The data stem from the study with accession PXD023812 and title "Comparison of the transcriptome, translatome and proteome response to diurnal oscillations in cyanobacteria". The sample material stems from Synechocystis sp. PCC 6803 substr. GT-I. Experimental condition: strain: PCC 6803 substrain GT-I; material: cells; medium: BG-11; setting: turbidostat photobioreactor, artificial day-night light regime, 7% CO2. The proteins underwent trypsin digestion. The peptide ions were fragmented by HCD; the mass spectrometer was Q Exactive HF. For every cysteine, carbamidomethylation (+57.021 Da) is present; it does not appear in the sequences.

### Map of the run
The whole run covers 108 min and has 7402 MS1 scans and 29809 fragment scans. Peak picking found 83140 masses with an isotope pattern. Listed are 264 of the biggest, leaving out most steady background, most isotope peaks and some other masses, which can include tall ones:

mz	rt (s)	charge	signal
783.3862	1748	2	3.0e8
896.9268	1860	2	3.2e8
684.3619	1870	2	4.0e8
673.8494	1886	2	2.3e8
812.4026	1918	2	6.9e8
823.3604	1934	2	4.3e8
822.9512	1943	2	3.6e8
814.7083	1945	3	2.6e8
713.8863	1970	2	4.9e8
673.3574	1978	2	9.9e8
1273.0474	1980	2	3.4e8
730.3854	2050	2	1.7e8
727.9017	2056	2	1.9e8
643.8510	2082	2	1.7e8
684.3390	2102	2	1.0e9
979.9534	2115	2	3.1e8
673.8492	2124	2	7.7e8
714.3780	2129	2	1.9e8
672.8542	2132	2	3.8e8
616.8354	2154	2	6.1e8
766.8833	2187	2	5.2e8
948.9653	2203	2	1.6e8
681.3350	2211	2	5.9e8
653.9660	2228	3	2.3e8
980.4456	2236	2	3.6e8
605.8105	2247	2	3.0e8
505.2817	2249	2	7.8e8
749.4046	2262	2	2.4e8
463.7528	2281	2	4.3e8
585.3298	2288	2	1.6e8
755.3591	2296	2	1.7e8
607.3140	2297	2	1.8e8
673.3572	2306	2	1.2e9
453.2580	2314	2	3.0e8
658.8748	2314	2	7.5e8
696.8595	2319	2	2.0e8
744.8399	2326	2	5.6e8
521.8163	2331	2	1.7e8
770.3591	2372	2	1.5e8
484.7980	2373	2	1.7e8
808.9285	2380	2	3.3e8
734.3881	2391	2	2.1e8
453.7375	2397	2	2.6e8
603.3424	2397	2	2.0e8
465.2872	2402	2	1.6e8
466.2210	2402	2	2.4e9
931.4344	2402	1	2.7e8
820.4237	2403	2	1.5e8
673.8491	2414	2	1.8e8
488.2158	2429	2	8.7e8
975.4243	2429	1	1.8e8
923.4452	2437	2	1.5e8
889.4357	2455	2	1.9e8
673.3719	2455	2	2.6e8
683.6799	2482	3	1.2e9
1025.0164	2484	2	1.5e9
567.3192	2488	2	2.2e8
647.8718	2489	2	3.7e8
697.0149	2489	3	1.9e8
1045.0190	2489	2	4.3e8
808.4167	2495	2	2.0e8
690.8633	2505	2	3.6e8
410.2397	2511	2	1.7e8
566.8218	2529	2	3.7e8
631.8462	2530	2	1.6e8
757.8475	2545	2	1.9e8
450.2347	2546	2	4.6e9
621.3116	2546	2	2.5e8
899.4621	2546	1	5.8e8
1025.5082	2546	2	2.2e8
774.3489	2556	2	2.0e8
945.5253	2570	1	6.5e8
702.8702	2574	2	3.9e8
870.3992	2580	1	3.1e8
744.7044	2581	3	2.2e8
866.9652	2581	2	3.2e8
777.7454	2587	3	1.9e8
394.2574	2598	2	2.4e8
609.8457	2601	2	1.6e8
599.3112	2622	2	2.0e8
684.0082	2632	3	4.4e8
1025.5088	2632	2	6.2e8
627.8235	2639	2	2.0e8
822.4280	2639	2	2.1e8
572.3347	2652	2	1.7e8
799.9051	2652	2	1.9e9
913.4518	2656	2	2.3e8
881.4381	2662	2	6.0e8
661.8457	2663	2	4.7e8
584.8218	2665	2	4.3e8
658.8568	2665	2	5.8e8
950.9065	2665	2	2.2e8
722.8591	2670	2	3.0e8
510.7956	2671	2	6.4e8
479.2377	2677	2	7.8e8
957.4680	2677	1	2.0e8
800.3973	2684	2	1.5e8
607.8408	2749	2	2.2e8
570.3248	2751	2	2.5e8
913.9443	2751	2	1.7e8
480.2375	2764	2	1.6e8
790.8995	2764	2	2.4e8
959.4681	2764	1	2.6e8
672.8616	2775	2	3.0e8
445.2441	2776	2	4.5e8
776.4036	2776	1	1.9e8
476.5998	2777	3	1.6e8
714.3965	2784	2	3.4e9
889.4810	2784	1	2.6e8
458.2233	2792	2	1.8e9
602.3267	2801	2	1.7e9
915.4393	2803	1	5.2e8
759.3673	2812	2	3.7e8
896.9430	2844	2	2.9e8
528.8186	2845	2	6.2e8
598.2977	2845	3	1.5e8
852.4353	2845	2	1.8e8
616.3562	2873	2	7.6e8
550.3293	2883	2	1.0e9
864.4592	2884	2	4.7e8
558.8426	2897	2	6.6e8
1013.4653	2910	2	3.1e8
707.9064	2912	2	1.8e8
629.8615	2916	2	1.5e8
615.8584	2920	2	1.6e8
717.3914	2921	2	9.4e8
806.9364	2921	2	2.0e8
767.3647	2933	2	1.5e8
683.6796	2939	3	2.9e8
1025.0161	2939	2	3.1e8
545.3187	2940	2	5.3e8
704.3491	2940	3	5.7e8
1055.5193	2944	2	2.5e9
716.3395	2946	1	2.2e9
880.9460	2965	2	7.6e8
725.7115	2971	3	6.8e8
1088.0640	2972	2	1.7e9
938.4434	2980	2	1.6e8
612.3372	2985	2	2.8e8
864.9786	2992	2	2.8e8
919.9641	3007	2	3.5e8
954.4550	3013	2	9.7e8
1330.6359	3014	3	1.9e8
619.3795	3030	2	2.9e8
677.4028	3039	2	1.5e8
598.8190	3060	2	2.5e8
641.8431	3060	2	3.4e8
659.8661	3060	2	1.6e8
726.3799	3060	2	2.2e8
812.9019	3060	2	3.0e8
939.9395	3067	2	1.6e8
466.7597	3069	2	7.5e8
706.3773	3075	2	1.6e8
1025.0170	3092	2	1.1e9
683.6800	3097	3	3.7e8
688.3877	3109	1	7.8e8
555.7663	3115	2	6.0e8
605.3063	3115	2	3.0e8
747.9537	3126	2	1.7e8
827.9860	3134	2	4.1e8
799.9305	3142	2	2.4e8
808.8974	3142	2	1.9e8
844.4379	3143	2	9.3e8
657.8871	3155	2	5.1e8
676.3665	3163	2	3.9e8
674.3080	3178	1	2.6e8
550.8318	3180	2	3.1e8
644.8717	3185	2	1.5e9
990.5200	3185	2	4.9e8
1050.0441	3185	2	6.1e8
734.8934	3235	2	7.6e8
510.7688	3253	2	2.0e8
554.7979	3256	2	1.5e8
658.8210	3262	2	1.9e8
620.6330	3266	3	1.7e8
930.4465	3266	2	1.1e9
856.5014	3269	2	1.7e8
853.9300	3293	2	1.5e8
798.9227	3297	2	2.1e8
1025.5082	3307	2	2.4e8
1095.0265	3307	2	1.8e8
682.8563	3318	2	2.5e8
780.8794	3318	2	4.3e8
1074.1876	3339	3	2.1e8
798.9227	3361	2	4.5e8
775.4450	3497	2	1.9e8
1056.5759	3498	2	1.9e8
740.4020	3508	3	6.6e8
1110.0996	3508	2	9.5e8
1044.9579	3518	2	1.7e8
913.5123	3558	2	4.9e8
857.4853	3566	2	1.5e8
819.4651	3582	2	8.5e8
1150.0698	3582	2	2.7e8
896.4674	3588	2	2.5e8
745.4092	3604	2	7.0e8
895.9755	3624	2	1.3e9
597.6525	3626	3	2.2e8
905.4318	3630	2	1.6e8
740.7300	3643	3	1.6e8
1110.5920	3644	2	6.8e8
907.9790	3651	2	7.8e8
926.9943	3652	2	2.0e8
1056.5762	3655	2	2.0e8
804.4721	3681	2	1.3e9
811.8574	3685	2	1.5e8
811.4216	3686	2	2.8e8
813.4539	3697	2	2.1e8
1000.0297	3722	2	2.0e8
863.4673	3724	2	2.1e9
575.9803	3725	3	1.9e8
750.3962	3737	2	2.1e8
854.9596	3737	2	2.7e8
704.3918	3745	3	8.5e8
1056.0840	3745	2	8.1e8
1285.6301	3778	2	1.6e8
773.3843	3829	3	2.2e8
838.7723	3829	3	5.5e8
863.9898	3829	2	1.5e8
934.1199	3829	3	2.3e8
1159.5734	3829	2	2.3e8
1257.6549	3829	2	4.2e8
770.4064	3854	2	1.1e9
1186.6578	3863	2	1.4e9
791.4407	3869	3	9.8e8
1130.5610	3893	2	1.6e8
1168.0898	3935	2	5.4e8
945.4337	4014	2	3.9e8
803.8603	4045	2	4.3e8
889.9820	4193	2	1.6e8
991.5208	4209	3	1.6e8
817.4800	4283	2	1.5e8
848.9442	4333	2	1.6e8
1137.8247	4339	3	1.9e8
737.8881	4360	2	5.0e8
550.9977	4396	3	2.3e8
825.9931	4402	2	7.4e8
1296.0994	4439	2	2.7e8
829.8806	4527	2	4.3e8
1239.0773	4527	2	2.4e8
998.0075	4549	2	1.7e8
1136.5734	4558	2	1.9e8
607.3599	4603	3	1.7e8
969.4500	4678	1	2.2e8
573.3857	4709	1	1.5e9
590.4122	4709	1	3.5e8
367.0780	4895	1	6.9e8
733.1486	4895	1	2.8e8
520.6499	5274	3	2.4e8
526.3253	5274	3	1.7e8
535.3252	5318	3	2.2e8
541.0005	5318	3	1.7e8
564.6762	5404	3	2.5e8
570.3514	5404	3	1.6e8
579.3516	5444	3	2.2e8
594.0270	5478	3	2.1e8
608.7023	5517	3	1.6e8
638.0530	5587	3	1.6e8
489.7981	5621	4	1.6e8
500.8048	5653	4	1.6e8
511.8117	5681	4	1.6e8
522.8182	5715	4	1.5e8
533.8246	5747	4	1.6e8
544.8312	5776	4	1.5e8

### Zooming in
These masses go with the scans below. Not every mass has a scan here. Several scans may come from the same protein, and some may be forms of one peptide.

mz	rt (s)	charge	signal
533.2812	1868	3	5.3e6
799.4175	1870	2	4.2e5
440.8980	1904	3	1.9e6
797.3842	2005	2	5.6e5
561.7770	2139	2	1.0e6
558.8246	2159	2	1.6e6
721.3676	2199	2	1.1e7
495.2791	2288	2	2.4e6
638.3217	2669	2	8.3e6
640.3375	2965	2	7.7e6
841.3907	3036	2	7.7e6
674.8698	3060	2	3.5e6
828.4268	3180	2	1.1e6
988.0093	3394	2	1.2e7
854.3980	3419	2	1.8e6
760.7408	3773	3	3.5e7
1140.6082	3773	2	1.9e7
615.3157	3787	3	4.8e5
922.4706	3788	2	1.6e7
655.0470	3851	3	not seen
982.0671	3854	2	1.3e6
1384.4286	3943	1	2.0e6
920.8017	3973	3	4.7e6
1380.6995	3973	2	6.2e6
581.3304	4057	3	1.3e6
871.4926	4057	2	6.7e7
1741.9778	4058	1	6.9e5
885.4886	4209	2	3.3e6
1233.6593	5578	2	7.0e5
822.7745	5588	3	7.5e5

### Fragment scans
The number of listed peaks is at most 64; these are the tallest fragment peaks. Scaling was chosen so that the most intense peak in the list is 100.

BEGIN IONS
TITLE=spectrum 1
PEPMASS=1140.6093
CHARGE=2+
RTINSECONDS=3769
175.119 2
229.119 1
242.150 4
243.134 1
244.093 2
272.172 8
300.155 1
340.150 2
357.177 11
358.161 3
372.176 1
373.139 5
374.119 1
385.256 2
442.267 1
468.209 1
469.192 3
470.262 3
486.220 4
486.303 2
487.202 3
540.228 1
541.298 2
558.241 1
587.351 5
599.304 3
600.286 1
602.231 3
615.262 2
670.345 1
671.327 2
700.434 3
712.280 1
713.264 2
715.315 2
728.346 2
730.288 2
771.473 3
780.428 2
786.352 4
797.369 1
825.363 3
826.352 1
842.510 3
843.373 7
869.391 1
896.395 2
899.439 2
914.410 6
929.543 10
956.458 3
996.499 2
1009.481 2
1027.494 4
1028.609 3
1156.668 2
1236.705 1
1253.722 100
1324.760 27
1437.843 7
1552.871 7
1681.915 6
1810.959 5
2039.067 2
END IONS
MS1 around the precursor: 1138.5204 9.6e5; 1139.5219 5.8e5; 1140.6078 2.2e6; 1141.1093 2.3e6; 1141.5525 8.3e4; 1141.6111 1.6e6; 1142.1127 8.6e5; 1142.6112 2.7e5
Marked peaks:
y(1) +R: 175.119
y(2) +P: 272.172
y(3) +L: 385.256
y(4) +T: 486.303
y(5) +T: 587.351
y(6) +L: 700.434
y(7) +A: 771.473
y(8) +A: 842.510
y(9) +S: 929.543
y(10) +V: 1028.609
y(11) +Q: 1156.668
y(12) +P: 1253.722
y(13) +A: 1324.760
y(14) +L: 1437.843
y(15) +D: 1552.871
y(16) +E: 1681.915
y(17) +E: 1810.959
y(19) +DL: 2039.067
b(2) +IQ: 242.150
b(3) +D: 357.177
b(4) +L: 470.262
b(5) +E: 599.304
b(6) +E: 728.346
b(7) +D: 843.373
b(8) +L: 956.458
b(9) +A: 1027.494
y(12)-NH3: 1236.705
b(3)-NH3: 340.150
b(7)-H2O: 825.363
b(7)-NH3: 826.352
b(9)-H2O: 1009.481
a(4): 442.267
int. DL: 229.119
int. LE: 243.134
int. QD: 244.093
int. DLA: 300.155
int. DLE: 358.161
int. LEE: 372.176
int. EED: 374.119
int. QDLE: 486.220
int. DLEE: 487.202
Candidate: IQDLEEDLAPQVSAALTTLPR (99%)

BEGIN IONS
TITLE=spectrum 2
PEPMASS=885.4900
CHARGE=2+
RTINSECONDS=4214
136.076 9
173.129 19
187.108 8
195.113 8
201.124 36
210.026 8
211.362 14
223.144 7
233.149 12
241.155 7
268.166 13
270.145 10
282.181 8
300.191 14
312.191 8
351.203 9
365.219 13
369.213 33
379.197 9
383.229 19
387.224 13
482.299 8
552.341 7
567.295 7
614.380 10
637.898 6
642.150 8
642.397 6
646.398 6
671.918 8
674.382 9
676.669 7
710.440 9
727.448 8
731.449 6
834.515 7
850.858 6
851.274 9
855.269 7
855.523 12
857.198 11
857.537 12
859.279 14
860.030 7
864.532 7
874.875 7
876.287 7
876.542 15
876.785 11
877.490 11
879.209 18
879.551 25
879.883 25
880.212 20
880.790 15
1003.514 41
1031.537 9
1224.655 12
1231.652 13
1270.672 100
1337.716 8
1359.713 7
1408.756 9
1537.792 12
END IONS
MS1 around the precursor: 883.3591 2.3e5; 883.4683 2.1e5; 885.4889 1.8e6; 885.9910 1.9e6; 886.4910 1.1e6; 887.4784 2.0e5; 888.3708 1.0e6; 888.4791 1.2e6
Marked peaks:
y(9): 1003.514
y(12) +PGL: 1270.672
b(2) +SL: 201.124
b(3) +V: 300.191
b(4) +S: 387.224
b(3)-H2O: 282.181
b(4)-H2O: 369.213
b(5)-H2O: 482.299
a(2): 173.129
int. LPG: 268.166
int. PGLP: 365.219
int. PGLPAM: 567.295
Candidate: SLVSLPGLPAMIS(fo)EISK (20%); SLVSLPGLPAMISEIS(fo)K (20%)
These differ only in where the modification sits.

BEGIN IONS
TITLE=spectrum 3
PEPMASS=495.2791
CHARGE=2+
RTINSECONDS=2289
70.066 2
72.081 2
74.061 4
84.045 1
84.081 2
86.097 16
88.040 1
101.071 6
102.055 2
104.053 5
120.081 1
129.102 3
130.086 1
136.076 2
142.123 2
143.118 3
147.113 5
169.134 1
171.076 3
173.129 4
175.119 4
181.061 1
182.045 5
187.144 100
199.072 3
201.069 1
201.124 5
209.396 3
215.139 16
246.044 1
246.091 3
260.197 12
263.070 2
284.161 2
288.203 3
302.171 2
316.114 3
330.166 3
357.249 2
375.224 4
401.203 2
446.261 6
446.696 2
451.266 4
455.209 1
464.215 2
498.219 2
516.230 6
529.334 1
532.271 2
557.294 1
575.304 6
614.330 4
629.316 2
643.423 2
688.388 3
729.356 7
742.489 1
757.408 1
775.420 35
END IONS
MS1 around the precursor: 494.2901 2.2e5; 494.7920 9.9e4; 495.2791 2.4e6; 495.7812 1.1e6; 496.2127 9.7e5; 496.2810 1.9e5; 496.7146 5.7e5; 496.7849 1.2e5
Marked peaks:
y(1) +K: 147.113
y(2) +L: 260.197
y(3) +D: 375.224
y(4) +A: 446.261
y(5) +E: 575.304
y(6) +L: 688.388
y(7) +S: 775.420
b(2) +TI: 215.139
b(3) +S: 302.171
y(1)-H2O: 129.102
y(1)-NH3: 130.086
y(5)-H2O: 557.294
y(7)-H2O: 757.408
b(3)-H2O: 284.161
a(1): 74.061
a(2): 187.144
int. IS-CO: 173.129
int. IS: 201.124
int. EAD: 316.114
int. SLE: 330.166
int. SLEA: 401.203
E-H2O immonium: 84.045
K-NH3 immonium: 84.081
L/I immonium: 86.097
D immonium: 88.040
E immonium: 102.055
Candidate: TISLEADLK (99%)

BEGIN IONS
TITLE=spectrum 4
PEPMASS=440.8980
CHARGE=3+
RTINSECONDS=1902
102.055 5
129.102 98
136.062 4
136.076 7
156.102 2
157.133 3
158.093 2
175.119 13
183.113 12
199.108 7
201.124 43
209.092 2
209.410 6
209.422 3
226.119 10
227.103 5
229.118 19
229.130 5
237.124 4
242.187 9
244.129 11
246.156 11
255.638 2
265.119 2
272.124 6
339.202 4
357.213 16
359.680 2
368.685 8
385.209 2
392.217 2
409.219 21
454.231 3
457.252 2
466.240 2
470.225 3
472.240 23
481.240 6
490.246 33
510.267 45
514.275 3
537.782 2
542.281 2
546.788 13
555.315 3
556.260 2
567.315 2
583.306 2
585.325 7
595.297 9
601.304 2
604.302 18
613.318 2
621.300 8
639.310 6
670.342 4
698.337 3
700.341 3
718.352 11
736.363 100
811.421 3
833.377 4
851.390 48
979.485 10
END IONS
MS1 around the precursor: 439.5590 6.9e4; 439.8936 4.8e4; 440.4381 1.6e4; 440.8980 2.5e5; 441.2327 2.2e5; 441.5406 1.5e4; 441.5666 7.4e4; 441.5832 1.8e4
Marked peaks:
y(1) +R: 175.119
y(2) +A: 246.156
y(3) +Y: 409.219
y(4) +T: 510.267
y(4)++: 255.638
y(5) +E: 639.310
y(6) +P: 736.363
y(6)++: 368.685
y(7) +D: 851.390
y(8) +K: 979.485
y(8)++: 490.246
y(9)++ +I: 546.788
y(10)++ +D: 604.302
b(2) +ID: 229.118
b(5) +IKD: 585.325
b(7) +PE: 811.421
y(1)-NH3: 158.093
y(2)-NH3: 229.130
y(5)-H2O: 621.300
y(6)-H2O: 718.352
y(6)-H2O++: 359.680
y(7)-H2O: 833.377
y(8)-H2O++: 481.240
y(9)-H2O++: 537.782
y(10)-H2O++: 595.297
b(5)-H2O: 567.315
a(2): 201.124
int. PE-CO: 199.108
int. PE-H2O: 209.092
int. PE: 227.103
int. TY-CO: 237.124
int. IK: 242.187
int. KD: 244.129
int. TY: 265.119
int. DIK: 357.213
int. KDPE: 470.225
int. DIKD: 472.240
E immonium: 102.055
Y immonium: 136.076
Candidate: IDIKDPETYAR (99%)

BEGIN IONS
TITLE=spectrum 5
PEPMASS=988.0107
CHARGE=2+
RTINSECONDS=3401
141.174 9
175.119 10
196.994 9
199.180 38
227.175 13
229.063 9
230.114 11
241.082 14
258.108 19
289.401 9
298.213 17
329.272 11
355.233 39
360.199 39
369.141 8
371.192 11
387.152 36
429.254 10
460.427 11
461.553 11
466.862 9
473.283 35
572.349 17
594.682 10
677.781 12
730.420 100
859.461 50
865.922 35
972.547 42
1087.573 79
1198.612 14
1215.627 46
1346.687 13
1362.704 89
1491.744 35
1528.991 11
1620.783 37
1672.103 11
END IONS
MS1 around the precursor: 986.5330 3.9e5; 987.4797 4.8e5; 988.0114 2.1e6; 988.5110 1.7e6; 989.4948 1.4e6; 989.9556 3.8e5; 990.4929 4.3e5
Marked peaks:
y(1) +R: 175.119
y(3) +NA: 360.199
y(4) +L: 473.283
y(5) +V: 572.349
y(7) +GT: 730.420
y(8) +E: 859.461
y(9) +L: 972.547
y(10) +D: 1087.573
y(11) +Q: 1215.627
y(12) +F: 1362.704
y(13) +E: 1491.744
y(14) +E: 1620.783
b(2) +II: 227.175
b(3) +Q: 355.233
y(11)-NH3: 1198.612
y(15)-H2O++: 865.922
a(2): 199.180
int. QE-CO: 230.114
int. QE: 258.108
int. QEE-H2O: 369.141
int. IQE: 371.192
int. QEE: 387.152
Candidate: IIQEEFQDLEGTVLNAR (99%)

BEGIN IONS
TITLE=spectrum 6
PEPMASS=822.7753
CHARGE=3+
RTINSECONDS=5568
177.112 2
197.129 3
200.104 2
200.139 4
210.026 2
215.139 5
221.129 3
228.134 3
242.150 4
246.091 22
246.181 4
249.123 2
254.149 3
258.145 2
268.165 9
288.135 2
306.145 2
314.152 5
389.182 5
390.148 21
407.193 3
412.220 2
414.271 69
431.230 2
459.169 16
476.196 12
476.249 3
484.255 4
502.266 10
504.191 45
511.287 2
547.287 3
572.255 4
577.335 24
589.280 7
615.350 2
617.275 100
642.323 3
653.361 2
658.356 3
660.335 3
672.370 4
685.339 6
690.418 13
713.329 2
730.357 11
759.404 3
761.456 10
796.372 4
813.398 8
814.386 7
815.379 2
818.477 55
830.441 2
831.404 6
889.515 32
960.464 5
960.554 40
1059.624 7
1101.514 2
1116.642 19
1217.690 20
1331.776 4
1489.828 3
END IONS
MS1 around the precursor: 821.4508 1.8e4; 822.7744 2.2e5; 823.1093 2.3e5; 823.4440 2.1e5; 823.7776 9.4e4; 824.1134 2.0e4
Marked peaks:
y(2) +VK: 246.181
y(4) +PA: 414.271
y(5) +Y: 577.335
y(6) +L: 690.418
y(7) +A: 761.456
y(8) +G: 818.477
y(9) +A: 889.515
y(10) +A: 960.554
y(11) +V: 1059.624
y(12) +G: 1116.642
y(13) +T: 1217.690
b(3) +(pyro)-QFM: 390.148
b(4) +N: 504.191
b(5) +L: 617.275
b(6) +L: 730.357
b(7) +T: 831.404
b(6)-NH3: 713.329
b(7)-H2O: 813.398
b(7)-NH3: 814.386
b(8)-H2O: 960.464
a(4): 476.196
a(5): 589.280
int. LT-H2O: 197.129
int. AAG: 200.104
int. NL-CO: 200.139
int. LT: 215.139
int. TF-CO: 221.129
int. NL: 228.134
int. VAA: 242.150
int. MN: 246.091
int. TF: 249.123
int. TGV: 258.145
int. PAV: 268.165
int. TFG-H2O: 288.135
int. TFG: 306.145
int. TFGT: 407.193
int. YPAV: 431.230
Candidate: (pyro)-QFMNLLTFGTITGVAAGALYPAVK (99%)

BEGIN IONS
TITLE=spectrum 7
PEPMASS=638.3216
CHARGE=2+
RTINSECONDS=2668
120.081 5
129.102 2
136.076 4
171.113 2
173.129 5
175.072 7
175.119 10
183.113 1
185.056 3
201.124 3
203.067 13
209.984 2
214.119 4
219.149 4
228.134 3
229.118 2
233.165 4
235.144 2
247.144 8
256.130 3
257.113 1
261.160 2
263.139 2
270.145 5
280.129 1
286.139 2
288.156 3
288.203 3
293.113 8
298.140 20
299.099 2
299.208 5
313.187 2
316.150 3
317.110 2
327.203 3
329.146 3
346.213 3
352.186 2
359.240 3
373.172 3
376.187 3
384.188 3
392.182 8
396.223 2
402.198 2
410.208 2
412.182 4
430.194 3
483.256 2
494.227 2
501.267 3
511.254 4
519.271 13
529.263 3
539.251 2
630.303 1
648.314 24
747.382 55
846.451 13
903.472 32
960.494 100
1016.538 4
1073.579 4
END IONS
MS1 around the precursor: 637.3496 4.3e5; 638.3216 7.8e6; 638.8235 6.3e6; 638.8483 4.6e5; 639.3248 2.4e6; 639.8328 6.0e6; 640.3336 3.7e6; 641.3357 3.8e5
Marked peaks:
y(1) +R: 175.119
y(2) +I: 288.203
y(3) +A: 359.240
y(4) +C: 519.271
y(5) +E: 648.314
y(6) +V: 747.382
y(7) +V: 846.451
y(8) +G: 903.472
y(9) +G: 960.494
y(10) +I: 1073.579
b(2) +DS: 203.067
b(3) +I: 316.150
b(4) +G: 373.172
b(5) +G: 430.194
b(6) +V: 529.263
y(5)-H2O: 630.303
b(2)-H2O: 185.056
b(3)-H2O: 298.140
b(5)-H2O: 412.182
b(6)-H2O: 511.254
a(2): 175.072
a(3): 288.156
a(5): 402.198
a(6): 501.267
int. IG: 171.113
int. SI-CO: 173.129
int. SI-H2O: 183.113
int. SI: 201.124
int. GGV: 214.119
int. IGG: 228.134
int. VE: 229.118
int. GGVV: 313.187
int. IGGV: 327.203
Candidate: DSIGGVVECAIR (99%)

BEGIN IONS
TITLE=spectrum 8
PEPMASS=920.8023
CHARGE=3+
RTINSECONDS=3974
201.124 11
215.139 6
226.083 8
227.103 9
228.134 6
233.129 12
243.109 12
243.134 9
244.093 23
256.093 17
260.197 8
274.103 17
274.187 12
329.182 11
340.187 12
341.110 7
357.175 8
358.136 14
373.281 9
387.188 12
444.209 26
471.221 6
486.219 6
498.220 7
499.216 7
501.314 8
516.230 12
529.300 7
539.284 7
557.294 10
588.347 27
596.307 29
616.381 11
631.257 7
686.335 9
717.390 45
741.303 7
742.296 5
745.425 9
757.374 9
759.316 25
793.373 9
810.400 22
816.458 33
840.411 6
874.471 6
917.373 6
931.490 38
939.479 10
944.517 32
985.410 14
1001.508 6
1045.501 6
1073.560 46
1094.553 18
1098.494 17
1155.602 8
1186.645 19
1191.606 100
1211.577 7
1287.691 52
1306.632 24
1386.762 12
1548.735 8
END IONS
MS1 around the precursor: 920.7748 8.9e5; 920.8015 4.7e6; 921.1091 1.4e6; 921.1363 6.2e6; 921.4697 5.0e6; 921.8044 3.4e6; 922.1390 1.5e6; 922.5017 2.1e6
Marked peaks:
y(2) +VR: 274.187
y(4) +NI: 501.314
y(5) +S: 588.347
y(6) +E: 717.390
y(7) +V: 816.458
y(8) +Q: 944.517
y(9) +E: 1073.560
y(10) +L: 1186.645
y(11) +T: 1287.691
y(12) +V: 1386.762
b(2) +SI: 201.124
b(3) +Q: 329.182
b(4) +D: 444.209
b(5) +I: 557.294
b(6) +E: 686.335
b(7) +A: 757.374
b(5)-H2O: 539.284
b(8)-H2O: 840.411
b(9)-H2O: 939.479
a(5): 529.300
int. IQD: 357.175
int. ATVD: 387.188
int. QDIE: 486.219
Candidate: SIQDIEATVDSNTVTLEQVESNIVR (99%)

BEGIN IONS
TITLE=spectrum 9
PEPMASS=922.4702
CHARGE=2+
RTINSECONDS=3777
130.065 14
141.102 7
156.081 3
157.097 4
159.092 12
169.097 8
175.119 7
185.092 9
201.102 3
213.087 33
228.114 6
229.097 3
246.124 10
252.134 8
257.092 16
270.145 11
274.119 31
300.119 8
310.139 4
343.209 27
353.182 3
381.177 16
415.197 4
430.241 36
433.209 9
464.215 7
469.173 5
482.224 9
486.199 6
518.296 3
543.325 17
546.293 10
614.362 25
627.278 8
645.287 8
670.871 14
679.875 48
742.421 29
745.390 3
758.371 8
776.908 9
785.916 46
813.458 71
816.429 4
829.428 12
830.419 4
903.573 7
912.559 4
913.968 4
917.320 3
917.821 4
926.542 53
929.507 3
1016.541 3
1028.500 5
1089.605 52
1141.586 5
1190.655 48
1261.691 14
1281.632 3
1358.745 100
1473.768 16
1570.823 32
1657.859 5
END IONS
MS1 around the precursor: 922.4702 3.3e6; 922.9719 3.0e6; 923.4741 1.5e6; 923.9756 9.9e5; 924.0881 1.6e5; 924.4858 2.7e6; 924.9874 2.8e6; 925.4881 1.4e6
Marked peaks:
y(1) +R: 175.119
y(3) +PA: 343.209
y(4) +S: 430.241
y(5) +L: 543.325
y(6) +A: 614.362
y(7) +Q: 742.421
y(8) +A: 813.458
y(9) +I: 926.542
y(10) +Y: 1089.605
y(11) +T: 1190.655
y(12) +A: 1261.691
y(13) +P: 1358.745
y(13)++: 679.875
y(14) +D: 1473.768
y(15) +P: 1570.823
y(15)++: 785.916
y(16) +S: 1657.859
y(16)++: 829.428
b(2) +WS: 274.119
b(4) +PD: 486.199
y(13)-H2O++: 670.871
y(15)-H2O++: 776.908
a(2): 246.124
int. PA-CO: 141.102
int. SP-CO: 157.097
int. PA: 169.097
int. SP: 185.092
int. PD: 213.087
int. PAT-H2O: 252.134
int. PAT: 270.145
int. SPD: 300.119
int. PDP: 310.139
int. PDPA: 381.177
int. PATY: 433.209
int. PDPAT: 482.224
int. PATYI: 546.293
int. PDPATY: 645.287
W immonium: 159.092
Candidate: WSPDPATYIAQALSPAR (99%)

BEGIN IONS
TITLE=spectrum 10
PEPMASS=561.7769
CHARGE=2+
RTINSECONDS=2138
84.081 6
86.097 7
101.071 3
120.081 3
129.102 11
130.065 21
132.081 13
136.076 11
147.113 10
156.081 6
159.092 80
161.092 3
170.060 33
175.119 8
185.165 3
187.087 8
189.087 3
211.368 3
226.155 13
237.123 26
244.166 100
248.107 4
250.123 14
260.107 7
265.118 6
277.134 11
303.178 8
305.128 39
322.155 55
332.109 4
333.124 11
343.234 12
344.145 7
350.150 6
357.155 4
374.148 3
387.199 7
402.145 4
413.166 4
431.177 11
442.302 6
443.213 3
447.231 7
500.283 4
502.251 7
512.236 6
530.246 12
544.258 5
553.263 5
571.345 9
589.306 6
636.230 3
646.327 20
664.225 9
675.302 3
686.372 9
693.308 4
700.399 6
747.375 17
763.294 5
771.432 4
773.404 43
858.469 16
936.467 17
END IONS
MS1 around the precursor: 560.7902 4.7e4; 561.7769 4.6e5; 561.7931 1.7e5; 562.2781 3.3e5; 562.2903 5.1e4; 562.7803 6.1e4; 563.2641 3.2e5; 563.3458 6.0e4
Marked peaks:
y(1) +K: 147.113
y(2) +P: 244.166
y(3) +V: 343.234
y(4) +V: 442.302
y(5) +E: 571.345
y(6) +N(deam): 686.372
y(7) +S: 773.404
y(8) +Y: 936.467
b(2) +WY: 350.150
y(1)-H2O: 129.102
y(2)-H2O: 226.155
b(5)-NH3: 664.225
b(6)-NH3: 763.294
a(2): 322.155
p-NH3++: 553.263
int. SN(deam)E: 332.109
int. N(deam)EV: 344.145
int. SN(deam)EV: 431.177
int. N(deam)EVV: 443.213
K-NH3 immonium: 84.081
Y immonium: 136.076
W immonium: 159.092
Candidate: WYSN(deam)EVVPK (99%)

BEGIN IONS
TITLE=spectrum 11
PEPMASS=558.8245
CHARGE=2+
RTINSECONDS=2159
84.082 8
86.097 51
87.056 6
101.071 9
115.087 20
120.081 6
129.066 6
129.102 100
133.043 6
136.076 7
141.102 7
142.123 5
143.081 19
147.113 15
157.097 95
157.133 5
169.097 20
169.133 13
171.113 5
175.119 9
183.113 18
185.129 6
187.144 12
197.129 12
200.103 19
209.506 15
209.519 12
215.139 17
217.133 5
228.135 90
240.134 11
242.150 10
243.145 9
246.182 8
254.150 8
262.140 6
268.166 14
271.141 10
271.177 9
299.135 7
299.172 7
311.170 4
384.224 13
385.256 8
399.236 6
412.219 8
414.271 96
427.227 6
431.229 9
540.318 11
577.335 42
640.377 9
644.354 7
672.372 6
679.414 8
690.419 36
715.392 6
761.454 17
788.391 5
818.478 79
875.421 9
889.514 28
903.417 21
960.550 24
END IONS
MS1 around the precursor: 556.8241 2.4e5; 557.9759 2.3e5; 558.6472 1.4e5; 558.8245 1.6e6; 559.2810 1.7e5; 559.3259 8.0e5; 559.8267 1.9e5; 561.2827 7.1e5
Against scan 6, the neutral mass is about 1349.67 Da lighter. Recurring here: scan 6's y(2), y(4), y(5), y(6), y(7), y(8), y(9) and y(10).
Marked peaks:
y(1) +K: 147.113
y(2) +V: 246.182
y(4) +PA: 414.271
y(5) +Y: 577.335
y(6) +L: 690.419
y(7) +A: 761.454
y(8) +G: 818.478
y(9) +A: 889.514
y(10) +A: 960.550
b(2) +GV: 157.097
b(3) +A: 228.135
b(4) +A: 299.172
b(6) +GA: 427.227
b(7) +L: 540.318
a(2): 129.102
a(4): 271.177
a(6): 399.236
int. AG-CO: 101.071
int. AA-CO: 115.087
int. AG: 129.066
int. PA-CO: 141.102
int. AA: 143.081
int. AL-CO: 157.133
int. PA: 169.097
int. VA: 171.113
int. AL: 185.129
int. AAG: 200.103
int. VAA: 242.150
int. PAV: 268.166
int. AAGA: 271.141
int. YPAV: 431.229
K-NH3 immonium: 84.082
L/I immonium: 86.097
Y immonium: 136.076
Candidate: GVAAGALYPAVK (99%)

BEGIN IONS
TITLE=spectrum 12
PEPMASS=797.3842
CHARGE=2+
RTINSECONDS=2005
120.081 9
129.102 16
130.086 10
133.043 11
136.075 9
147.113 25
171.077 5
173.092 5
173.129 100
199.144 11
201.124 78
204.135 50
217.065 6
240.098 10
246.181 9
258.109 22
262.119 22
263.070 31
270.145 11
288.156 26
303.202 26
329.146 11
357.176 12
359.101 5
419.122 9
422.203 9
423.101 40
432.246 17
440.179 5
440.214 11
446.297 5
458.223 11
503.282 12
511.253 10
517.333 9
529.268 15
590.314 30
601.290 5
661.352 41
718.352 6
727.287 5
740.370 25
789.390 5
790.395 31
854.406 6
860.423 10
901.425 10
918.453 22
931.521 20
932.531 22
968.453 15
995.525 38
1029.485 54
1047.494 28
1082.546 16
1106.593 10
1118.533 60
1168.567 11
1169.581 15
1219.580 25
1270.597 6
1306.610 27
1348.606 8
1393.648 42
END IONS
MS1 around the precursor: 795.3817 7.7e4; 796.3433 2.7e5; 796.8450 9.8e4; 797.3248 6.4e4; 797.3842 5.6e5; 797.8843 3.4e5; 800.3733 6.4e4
Marked peaks:
y(1) +K: 147.113
y(2) +G: 204.135
y(3) +V: 303.202
y(4) +E: 432.246
y(5) +A: 503.282
y(6) +S: 590.314
y(7) +A: 661.352
y(8) +E: 790.395
y(9) +Q: 918.453
y(10) +T(fo): 1047.494
y(11) +A: 1118.533
y(12) +T: 1219.580
y(13) +S: 1306.610
y(14) +S: 1393.648
b(2) +SL: 201.124
b(3) +S: 288.156
y(1)-H2O: 129.102
y(1)-NH3: 130.086
y(9)-NH3: 901.425
y(10)-H2O: 1029.485
y(12)-H2O++: 601.290
b(3)-H2O: 270.145
b(4)-H2O: 357.176
b(5)-H2O: 458.223
a(2): 173.129
int. TA: 173.092
int. T(fo)Q-H2O: 240.098
int. T(fo)Q: 258.109
int. AT(fo)Q: 329.146
Candidate: SLSSTAT(fo)QEASAEVGK (90%)

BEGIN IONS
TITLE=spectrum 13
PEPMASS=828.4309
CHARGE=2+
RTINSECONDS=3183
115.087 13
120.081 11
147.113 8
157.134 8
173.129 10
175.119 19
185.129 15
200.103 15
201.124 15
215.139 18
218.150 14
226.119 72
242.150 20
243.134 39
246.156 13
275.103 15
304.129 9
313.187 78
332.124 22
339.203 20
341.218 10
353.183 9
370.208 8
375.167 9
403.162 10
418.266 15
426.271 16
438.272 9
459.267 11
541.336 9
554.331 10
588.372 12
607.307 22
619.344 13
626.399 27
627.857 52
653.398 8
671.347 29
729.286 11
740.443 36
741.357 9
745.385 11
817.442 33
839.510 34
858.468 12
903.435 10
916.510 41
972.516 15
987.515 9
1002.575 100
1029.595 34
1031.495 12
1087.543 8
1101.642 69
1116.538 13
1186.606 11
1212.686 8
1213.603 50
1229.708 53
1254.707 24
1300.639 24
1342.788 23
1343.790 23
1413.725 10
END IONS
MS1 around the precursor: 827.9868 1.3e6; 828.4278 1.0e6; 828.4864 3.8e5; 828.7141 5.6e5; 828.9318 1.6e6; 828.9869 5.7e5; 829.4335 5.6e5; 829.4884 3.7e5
Marked peaks:
y(1) +R: 175.119
y(6): 745.385
y(7) +I: 858.468
y(8) +E: 987.515
y(10) +PE: 1213.603
y(10)++: 607.307
y(11) +S: 1300.639
y(12) +I: 1413.725
b(2) +LE: 243.134
a(2): 215.139
Candidate: LEISPEEIQVDLDR (99%)
Another precursor seems to contribute: IAQLQVYVNPIAVAR (2+), giving b(2) 185.129, y(2) 246.156, b(3) 313.187, b(4) 426.271, b(5) 554.331, y(6) 626.399, b(6) 653.398, y(7) 740.443, y(8) 839.510, y(9) 1002.575, y(10) 1101.642, y(11) 1229.708, y(12) 1342.788

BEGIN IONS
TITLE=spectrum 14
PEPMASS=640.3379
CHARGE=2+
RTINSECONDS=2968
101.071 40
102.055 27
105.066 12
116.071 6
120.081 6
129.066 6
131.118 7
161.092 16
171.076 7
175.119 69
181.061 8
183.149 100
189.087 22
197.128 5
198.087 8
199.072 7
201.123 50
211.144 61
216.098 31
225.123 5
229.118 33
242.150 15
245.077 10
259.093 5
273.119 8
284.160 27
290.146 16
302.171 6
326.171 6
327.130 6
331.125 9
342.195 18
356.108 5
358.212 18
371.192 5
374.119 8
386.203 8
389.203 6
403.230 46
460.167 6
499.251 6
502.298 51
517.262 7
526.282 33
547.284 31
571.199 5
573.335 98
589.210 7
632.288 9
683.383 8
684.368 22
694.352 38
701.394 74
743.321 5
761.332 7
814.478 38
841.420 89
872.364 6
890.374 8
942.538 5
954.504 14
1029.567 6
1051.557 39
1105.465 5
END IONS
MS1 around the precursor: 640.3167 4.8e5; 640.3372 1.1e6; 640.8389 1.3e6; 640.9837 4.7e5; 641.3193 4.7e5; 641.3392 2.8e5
Marked peaks:
y(1) +R: 175.119
y(3) +VE: 403.230
y(5) +GS: 547.284
y(6) +F: 694.352
y(7) +F: 841.420
y(8) +I: 954.504
y(9) +P: 1051.557
y(9)++: 526.282
b(2) +VE: 229.118
b(3) +P: 326.171
y(3)-NH3: 386.203
a(2): 201.123
int. PIF: 358.212
E immonium: 102.055
F immonium: 120.081
Candidate: VEPIFFGSVER (99%)

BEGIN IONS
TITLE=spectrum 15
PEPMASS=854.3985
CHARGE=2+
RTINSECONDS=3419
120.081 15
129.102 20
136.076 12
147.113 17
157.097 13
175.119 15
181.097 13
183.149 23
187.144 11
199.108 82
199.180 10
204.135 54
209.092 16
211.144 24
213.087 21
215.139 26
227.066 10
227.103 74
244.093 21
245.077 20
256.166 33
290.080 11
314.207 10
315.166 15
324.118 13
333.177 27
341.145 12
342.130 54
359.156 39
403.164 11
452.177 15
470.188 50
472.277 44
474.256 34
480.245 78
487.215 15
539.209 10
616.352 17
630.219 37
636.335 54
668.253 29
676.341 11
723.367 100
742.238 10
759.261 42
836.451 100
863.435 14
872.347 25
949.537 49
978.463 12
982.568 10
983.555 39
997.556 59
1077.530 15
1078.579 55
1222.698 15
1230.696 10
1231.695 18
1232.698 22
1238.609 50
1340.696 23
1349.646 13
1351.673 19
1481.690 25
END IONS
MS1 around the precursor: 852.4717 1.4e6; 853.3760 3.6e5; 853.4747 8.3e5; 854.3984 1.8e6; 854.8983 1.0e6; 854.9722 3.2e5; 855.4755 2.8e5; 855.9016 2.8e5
Marked peaks:
y(1) +K: 147.113
y(2) +G: 204.135
y(3) +E: 333.177
y(4) +F: 480.245
y(6) +GV: 636.335
y(7) +S: 723.367
y(8) +L: 836.451
y(9) +I: 949.537
y(10) +E: 1078.579
y(11) +C: 1238.609
y(13) +DQ: 1481.690
b(2) +(+26)-EA: 227.103
b(3) +D: 342.130
b(4) +Q: 470.188
b(5) +C: 630.219
b(6) +E: 759.261
b(7) +I: 872.347
y(1)-H2O: 129.102
y(3)-H2O: 315.166
y(12)-NH3: 1349.646
b(2)-H2O: 209.092
b(3)-H2O: 324.118
b(4)-H2O: 452.177
b(6)-NH3: 742.238
a(2): 199.108
int. GV: 157.097
int. DQ: 244.093
int. CE: 290.080
int. ILS: 314.207
int. CEI: 403.164
F immonium: 120.081
Candidate: (+26)-EADQCEILSGVFEGK (85%)

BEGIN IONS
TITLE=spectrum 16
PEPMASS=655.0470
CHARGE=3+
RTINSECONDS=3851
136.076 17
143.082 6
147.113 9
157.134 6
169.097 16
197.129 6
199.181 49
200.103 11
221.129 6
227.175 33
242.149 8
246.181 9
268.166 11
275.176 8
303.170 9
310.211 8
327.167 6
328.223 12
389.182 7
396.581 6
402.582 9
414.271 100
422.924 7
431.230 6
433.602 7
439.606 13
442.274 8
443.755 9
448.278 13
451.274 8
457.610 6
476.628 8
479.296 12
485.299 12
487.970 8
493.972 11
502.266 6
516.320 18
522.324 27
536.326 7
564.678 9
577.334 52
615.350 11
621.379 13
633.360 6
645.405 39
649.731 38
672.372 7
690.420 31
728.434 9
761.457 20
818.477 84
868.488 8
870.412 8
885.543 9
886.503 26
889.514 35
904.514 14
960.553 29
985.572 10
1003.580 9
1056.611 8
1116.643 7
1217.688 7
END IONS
Relative to scan 11, the neutral mass is about 846.48 Da heavier. The peaks in common include that scan's y(2), y(4), y(5), y(6), y(7), y(8), y(9) and y(10). Moved by the same mass: scan 11's b(2) to 1003.580 (b(10) here).
Marked peaks:
y(1) +K: 147.113
y(2) +V: 246.181
y(4) +PA: 414.271
y(5) +Y: 577.334
y(6) +L: 690.420
y(7) +A: 761.457
y(8) +G: 818.477
y(9) +A: 889.514
y(10) +A: 960.553
y(12) +GV: 1116.643
y(13) +T: 1217.688
b(2) +LL: 227.175
b(3) +T: 328.223
b(6) +FGT: 633.360
b(9) +ITG: 904.514
b(10) +V: 1003.580
b(3)-H2O: 310.211
b(6)-H2O: 615.350
b(7)-H2O: 728.434
b(9)-H2O: 886.503
b(10)-H2O: 985.572
b(11)-H2O: 1056.611
a(2): 199.181
int. AA: 143.082
int. PA: 169.097
int. AAG: 200.103
int. VAA: 242.149
int. PAV: 268.166
int. YPAV: 431.230
Y immonium: 136.076
Candidate: LLTFGTITGVAAGALYPAVK (99%)

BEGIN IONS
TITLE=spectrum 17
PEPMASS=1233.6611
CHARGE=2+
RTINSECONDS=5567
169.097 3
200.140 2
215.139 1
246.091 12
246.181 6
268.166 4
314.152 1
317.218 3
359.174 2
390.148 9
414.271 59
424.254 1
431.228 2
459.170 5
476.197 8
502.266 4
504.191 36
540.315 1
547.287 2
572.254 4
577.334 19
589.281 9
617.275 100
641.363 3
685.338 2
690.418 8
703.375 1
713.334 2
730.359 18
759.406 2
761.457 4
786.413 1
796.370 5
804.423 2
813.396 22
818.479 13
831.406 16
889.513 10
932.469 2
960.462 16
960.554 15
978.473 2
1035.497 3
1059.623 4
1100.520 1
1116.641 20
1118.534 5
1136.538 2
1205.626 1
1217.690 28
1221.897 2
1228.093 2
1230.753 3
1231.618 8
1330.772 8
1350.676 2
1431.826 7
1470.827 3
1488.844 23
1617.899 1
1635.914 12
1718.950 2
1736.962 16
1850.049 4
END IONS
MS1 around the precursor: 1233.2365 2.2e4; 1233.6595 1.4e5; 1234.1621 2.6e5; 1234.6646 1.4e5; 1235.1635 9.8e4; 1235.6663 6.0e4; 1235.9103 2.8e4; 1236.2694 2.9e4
The same neutral mass as scan 6, in a different charge state and at about the same time. Shared peaks include scan 6's y(6), y(7), y(8), y(9), y(10), y(11), y(12) and y(13).
Marked peaks:
y(2) +VK: 246.181
y(3) +A: 317.218
y(4) +P: 414.271
y(5) +Y: 577.334
y(6) +L: 690.418
y(7) +A: 761.457
y(8) +G: 818.479
y(9) +A: 889.513
y(10) +A: 960.554
y(11) +V: 1059.623
y(12) +G: 1116.641
y(13) +T: 1217.690
y(14) +I: 1330.772
y(15) +T: 1431.826
y(16) +G: 1488.844
y(17) +F: 1635.914
y(18) +T: 1736.962
y(19) +L: 1850.049
b(3) +(pyro)-QFM: 390.148
b(4) +N: 504.191
b(5) +L: 617.275
b(6) +L: 730.359
b(7) +T: 831.406
b(8) +F: 978.473
b(9) +G: 1035.497
b(10) +T: 1136.538
b(12) +IT: 1350.676
y(16)-H2O: 1470.827
y(17)-H2O: 1617.899
y(18)-H2O: 1718.950
b(6)-NH3: 713.334
b(7)-H2O: 813.396
b(8)-H2O: 960.462
b(10)-H2O: 1118.534
b(11)-H2O: 1231.618
a(4): 476.197
a(5): 589.281
int. PA: 169.097
int. LT: 215.139
int. MN: 246.091
int. PAV: 268.166
int. MNL: 359.174
int. YPAV: 431.228
Candidate: (pyro)-QFMNLLTFGTITGVAAGALYPAVK (99%)

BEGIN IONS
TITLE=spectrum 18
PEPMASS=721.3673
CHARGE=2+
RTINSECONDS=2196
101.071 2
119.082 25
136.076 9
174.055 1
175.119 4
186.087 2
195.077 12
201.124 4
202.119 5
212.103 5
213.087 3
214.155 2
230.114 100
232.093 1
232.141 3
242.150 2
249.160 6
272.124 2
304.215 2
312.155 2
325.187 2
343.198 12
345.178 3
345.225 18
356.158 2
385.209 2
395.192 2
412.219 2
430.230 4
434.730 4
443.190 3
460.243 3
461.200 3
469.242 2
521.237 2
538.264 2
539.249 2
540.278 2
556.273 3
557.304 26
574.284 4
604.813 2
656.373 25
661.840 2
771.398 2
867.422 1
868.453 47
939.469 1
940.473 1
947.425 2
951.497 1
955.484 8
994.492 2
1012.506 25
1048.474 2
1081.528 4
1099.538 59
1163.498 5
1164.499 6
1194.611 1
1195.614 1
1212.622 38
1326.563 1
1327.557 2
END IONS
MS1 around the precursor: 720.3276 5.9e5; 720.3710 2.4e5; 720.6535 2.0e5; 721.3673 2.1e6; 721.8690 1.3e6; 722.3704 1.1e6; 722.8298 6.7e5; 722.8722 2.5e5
Marked peaks:
y(1) +R: 175.119
y(2) +G: 232.141
y(3) +L: 345.225
y(5) +PD: 557.304
y(6) +V: 656.373
y(7) +D: 771.398
y(8) +P: 868.453
y(8)++: 434.730
y(9) +S: 955.484
y(10) +G: 1012.506
y(11) +S: 1099.538
y(12) +I: 1212.622
b(2) +TQ: 230.114
b(3) +I: 343.198
b(4) +S: 430.230
b(6) +GS: 574.284
y(5)-NH3: 540.278
y(10)-H2O: 994.492
y(11)-H2O: 1081.528
y(12)-H2O: 1194.611
y(13)-H2O++: 661.840
b(2)-H2O: 212.103
b(2)-NH3: 213.087
b(3)-H2O: 325.187
b(4)-H2O: 412.219
b(5)-H2O: 469.242
b(6)-H2O: 556.273
b(9)-H2O: 867.422
a(2): 202.119
int. IS: 201.124
int. QI-CO: 214.155
int. SGS: 232.093
int. QI: 242.150
int. PDV: 312.155
int. ISGS: 345.178
Q immonium: 101.071
y(12)-H2O 13C: 1195.614
Candidate: TQISGSPDVPDLGR (99%)

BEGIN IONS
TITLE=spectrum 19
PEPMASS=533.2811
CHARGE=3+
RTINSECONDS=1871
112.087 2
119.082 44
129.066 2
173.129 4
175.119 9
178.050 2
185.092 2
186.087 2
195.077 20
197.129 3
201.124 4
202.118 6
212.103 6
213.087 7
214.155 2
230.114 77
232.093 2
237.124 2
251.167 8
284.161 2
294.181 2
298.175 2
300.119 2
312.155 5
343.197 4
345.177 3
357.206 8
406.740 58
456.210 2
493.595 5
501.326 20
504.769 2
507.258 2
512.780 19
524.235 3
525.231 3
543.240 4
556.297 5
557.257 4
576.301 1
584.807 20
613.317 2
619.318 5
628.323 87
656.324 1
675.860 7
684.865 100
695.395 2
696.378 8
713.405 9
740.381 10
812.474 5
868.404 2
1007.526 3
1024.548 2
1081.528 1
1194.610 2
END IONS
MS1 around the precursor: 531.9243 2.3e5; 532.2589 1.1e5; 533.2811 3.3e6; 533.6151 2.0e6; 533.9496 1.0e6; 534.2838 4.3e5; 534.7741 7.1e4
Relative to scan 18, this peptide measures about 156.10 Da heavier. Shared peaks include scan 18's b(2), b(3) and y(1). Moved by the same mass, divided by the ion's charge: scan 18's y(3) to 501.326 (y(4) here), y(5) to 713.405 (y(6) here), y(6) to 812.474 (y(7) here), y(8) to 1024.548 (y(9) here), y(8)++ to 512.780 (y(9)++ here).
Marked peaks:
y(1) +R: 175.119
y(4) +LGR: 501.326
y(4)++: 251.167
y(6) +PD: 713.405
y(6)++: 357.206
y(7) +V: 812.474
y(7)++: 406.740
y(9) +PD: 1024.548
y(9)++: 512.780
y(10)++ +S: 556.297
y(11)++ +G: 584.807
y(12)++ +S: 628.323
y(13)++ +I: 684.865
b(2) +TQ: 230.114
b(3) +I: 343.197
y(6)-H2O: 695.395
y(6)-NH3: 696.378
y(9)-NH3: 1007.526
y(12)-H2O++: 619.318
y(13)-H2O++: 675.860
y(14)-NH3++: 740.381
b(2)-H2O: 212.103
b(2)-NH3: 213.087
b(6)-NH3: 557.257
b(9)-NH3: 868.404
a(2): 202.118
int. IS-CO: 173.129
int. SP: 185.092
int. VP: 197.129
int. IS: 201.124
int. SGS: 232.093
int. SPD: 300.119
int. PDV: 312.155
int. ISGS: 345.177
int. PDVPD: 524.235
R-NH3 immonium: 112.087
Candidate: TQISGSPDVPDLGRR (99%)

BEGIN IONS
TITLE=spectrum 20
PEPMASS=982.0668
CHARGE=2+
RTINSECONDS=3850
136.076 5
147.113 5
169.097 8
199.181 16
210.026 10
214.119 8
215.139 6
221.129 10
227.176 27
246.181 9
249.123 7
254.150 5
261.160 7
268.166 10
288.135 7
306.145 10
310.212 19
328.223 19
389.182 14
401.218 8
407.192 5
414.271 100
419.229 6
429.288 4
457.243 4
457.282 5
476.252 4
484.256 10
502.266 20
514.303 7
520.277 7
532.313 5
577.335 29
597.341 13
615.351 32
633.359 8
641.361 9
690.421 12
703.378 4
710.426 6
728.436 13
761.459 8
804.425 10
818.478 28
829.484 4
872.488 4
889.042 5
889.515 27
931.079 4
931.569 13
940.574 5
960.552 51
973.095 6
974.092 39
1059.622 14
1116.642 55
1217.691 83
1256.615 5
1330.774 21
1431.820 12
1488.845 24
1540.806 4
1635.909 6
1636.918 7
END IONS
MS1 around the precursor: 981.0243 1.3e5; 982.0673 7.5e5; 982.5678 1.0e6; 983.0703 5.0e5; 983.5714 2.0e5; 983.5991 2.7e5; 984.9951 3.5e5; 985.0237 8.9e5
The same neutral mass as scan 16, at another charge and at about the same time. Shared peaks include scan 16's y(5), y(6), y(7), y(8), y(9), y(10), y(12) and y(13).
Marked peaks:
y(1) +K: 147.113
y(2) +V: 246.181
y(4) +PA: 414.271
y(5) +Y: 577.335
y(6) +L: 690.421
y(7) +A: 761.459
y(8) +G: 818.478
y(9) +A: 889.515
y(10) +A: 960.552
y(11) +V: 1059.622
y(12) +G: 1116.642
y(13) +T: 1217.691
y(14) +I: 1330.774
y(15) +T: 1431.820
y(16) +G: 1488.845
y(17) +F: 1635.909
b(2) +LL: 227.176
b(3) +T: 328.223
b(5) +FG: 532.313
b(6) +T: 633.359
y(9)-NH3: 872.488
b(3)-H2O: 310.212
b(4)-H2O: 457.282
b(5)-H2O: 514.303
b(6)-H2O: 615.351
b(7)-H2O: 728.436
b(8)-H2O: 829.484
a(2): 199.181
int. PA: 169.097
int. LT: 215.139
int. TF-CO: 221.129
int. TF: 249.123
int. PAV: 268.166
int. TFG-H2O: 288.135
int. TFG: 306.145
int. TFGT: 407.192
int. LTFG: 419.229
Y immonium: 136.076
y(17) 13C: 1636.918
Candidate: LLTFGTITGVAAGALYPAVK (99%)

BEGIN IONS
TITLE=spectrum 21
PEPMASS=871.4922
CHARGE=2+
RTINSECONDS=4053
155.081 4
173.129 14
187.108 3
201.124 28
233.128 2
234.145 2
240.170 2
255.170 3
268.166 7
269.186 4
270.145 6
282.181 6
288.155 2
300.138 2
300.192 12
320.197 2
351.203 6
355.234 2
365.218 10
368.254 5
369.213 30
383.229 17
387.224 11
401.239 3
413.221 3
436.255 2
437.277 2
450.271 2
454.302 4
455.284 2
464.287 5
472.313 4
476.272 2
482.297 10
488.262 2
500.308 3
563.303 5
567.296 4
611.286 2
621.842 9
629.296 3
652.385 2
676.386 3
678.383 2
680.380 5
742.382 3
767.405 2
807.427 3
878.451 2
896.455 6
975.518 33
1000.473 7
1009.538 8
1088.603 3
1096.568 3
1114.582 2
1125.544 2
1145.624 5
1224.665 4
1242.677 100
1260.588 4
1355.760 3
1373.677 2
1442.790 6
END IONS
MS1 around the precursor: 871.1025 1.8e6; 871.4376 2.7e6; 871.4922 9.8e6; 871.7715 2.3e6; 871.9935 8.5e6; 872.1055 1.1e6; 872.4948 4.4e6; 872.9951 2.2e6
Marked peaks:
y(2) +SK: 234.145
y(4) +EI: 476.272
y(5) +S: 563.303
y(6) +I: 676.386
y(7) +M: 807.427
y(9) +PA: 975.518
y(9)++: 488.262
y(10) +L: 1088.603
y(11) +G: 1145.624
y(12) +P: 1242.677
y(12)++: 621.842
y(13) +L: 1355.760
y(13)++: 678.383
y(14) +S: 1442.790
b(2) +SL: 201.124
b(3) +V: 300.192
b(4) +S: 387.224
b(5) +L: 500.308
y(12)-H2O: 1224.665
b(3)-H2O: 282.181
b(4)-H2O: 369.213
b(5)-H2O: 482.297
a(2): 173.129
a(5): 472.313
int. PG: 155.081
int. VS: 187.108
int. LPG: 268.166
int. PAM: 300.138
int. PGLP: 365.218
int. LPAM: 413.221
int. PGLPA: 436.255
int. PGLPAM: 567.296
int. PAMISE: 629.296
Candidate: SLVSLPGLPAMISEISK (99%)

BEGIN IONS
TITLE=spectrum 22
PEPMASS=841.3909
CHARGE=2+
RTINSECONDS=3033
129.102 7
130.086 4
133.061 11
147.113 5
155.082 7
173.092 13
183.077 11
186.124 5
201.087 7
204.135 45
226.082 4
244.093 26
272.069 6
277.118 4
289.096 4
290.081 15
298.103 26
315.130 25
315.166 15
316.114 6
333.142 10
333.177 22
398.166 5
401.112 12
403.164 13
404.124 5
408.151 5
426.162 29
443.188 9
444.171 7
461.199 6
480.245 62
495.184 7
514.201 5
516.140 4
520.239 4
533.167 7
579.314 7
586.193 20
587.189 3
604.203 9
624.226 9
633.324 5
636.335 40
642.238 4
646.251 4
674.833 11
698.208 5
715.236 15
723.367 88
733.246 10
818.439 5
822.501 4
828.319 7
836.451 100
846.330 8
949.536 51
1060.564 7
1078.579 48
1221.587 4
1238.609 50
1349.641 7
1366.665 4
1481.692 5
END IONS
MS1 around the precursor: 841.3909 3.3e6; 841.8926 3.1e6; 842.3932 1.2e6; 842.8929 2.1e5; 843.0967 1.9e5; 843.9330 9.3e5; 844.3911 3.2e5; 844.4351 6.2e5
Against scan 15, this peptide measures about 26.02 Da lighter. Shared peaks include scan 15's y(4), y(6), y(7), y(8), y(9), y(10), y(11) and y(13). Moved by the same mass: scan 15's b(2) to 201.087, b(3) to 316.114, b(4) to 444.171, b(5) to 604.203, b(6) to 733.246.
Marked peaks:
y(1) +K: 147.113
y(2) +G: 204.135
y(3) +E: 333.177
y(4) +F: 480.245
y(5) +V: 579.314
y(6) +G: 636.335
y(7) +S: 723.367
y(8) +L: 836.451
y(9) +I: 949.536
y(10) +E: 1078.579
y(11) +C: 1238.609
y(12) +Q: 1366.665
y(13) +D: 1481.692
b(2) +EA: 201.087
b(3) +D: 316.114
b(4) +Q: 444.171
b(5) +C: 604.203
b(6) +E: 733.246
b(7) +I: 846.330
y(1)-H2O: 129.102
y(1)-NH3: 130.086
y(2)-H2O: 186.124
y(3)-H2O: 315.166
y(8)-H2O: 818.439
y(10)-H2O: 1060.564
y(11)-NH3: 1221.587
y(12)-NH3: 1349.641
y(12)-H2O++: 674.833
b(2)-H2O: 183.077
b(3)-H2O: 298.103
b(4)-H2O: 426.162
b(5)-H2O: 586.193
b(6)-H2O: 715.236
b(7)-H2O: 828.319
a(2): 173.092
int. DQ: 244.093
int. CE-H2O: 272.069
int. FE: 277.118
int. QC: 289.096
int. CE: 290.081
int. ADQ: 315.130
int. CEI: 403.164
int. DQC: 404.124
int. DQCE: 533.167
Candidate: EADQCEILSGVFEGK (99%)

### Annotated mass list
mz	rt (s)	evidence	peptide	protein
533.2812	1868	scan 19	TQISGSPDVPDLGRR	petC2
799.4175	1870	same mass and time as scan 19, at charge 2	TQISGSPDVPDLGRR	petC2
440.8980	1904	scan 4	IDIKDPETYAR	nusA
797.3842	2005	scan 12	SLSSTAT(fo)QEASAEVGK	rplR
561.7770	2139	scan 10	WYSN(deam)EVVPK	Ssl2781 protein (P73945)
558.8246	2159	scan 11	GVAAGALYPAVK	petC2
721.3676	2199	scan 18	TQISGSPDVPDLGR	petC2
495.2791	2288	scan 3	TISLEADLK	pheS
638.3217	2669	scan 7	DSIGGVVECAIR	aroC
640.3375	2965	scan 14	VEPIFFGSVER	Ssl2781 protein (P73945)
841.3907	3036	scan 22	EADQCEILSGVFEGK	aroC
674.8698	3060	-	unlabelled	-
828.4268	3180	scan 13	LEISPEEIQVDLDR	aroC
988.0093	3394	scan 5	IIQEEFQDLEGTVLNAR	nusA
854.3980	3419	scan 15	(+26)-EADQCEILSGVFEGK	aroC
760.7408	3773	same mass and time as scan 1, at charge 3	IQDLEEDLAPQVSAALTTLPR	Slr0111 protein (Q55887)
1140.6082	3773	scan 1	IQDLEEDLAPQVSAALTTLPR	Slr0111 protein (Q55887)
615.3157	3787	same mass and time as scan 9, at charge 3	WSPDPATYIAQALSPAR	nusA
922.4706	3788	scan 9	WSPDPATYIAQALSPAR	nusA
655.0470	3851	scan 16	LLTFGTITGVAAGALYPAVK	petC2
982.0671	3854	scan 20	LLTFGTITGVAAGALYPAVK	petC2
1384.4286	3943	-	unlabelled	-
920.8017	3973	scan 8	SIQDIEATVDSNTVTLEQVESNIVR	aroC
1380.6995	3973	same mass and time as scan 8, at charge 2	SIQDIEATVDSNTVTLEQVESNIVR	aroC
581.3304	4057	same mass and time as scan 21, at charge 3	SLVSLPGLPAMISEISK	nusA
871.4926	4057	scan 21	SLVSLPGLPAMISEISK	nusA
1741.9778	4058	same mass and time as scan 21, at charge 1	SLVSLPGLPAMISEISK	nusA
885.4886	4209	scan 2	SLVSLPGLPAMIS(fo)EISK (only a guess)	nusA, if the peptide is right
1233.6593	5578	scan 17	(pyro)-QFMNLLTFGTITGVAAGALYPAVK	petC2
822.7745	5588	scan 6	(pyro)-QFMNLLTFGTITGVAAGALYPAVK	petC2

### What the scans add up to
- Scans 4, 5, 9 and 21: 4 peptides of Transcription termination/antitermination protein NusA (nusA, P72688). These scans cover residues 2-18, 142-158, 306-322 and 367-377 of its 458 residues. Scan 2 may belong here too.
- Scans 6, 11, 16, 17, 18, 19 and 20: 5 peptides of Cytochrome b6-f complex iron-sulfur subunit 2 (petC2, P26290). These scans cover residues 2-40 of its 180 residues.
- Scans 7, 8, 13, 15 and 22: 4 peptides of Chorismate synthase (aroC, P23353). These scans cover residues 33-46, 60-74, 158-182 and 204-215 of its 362 residues.
- Scans 10 and 14: 2 peptides of Ssl2781 protein (ssl2781, P73945). These scans cover residues 32-40 and 71-81 of its 82 residues.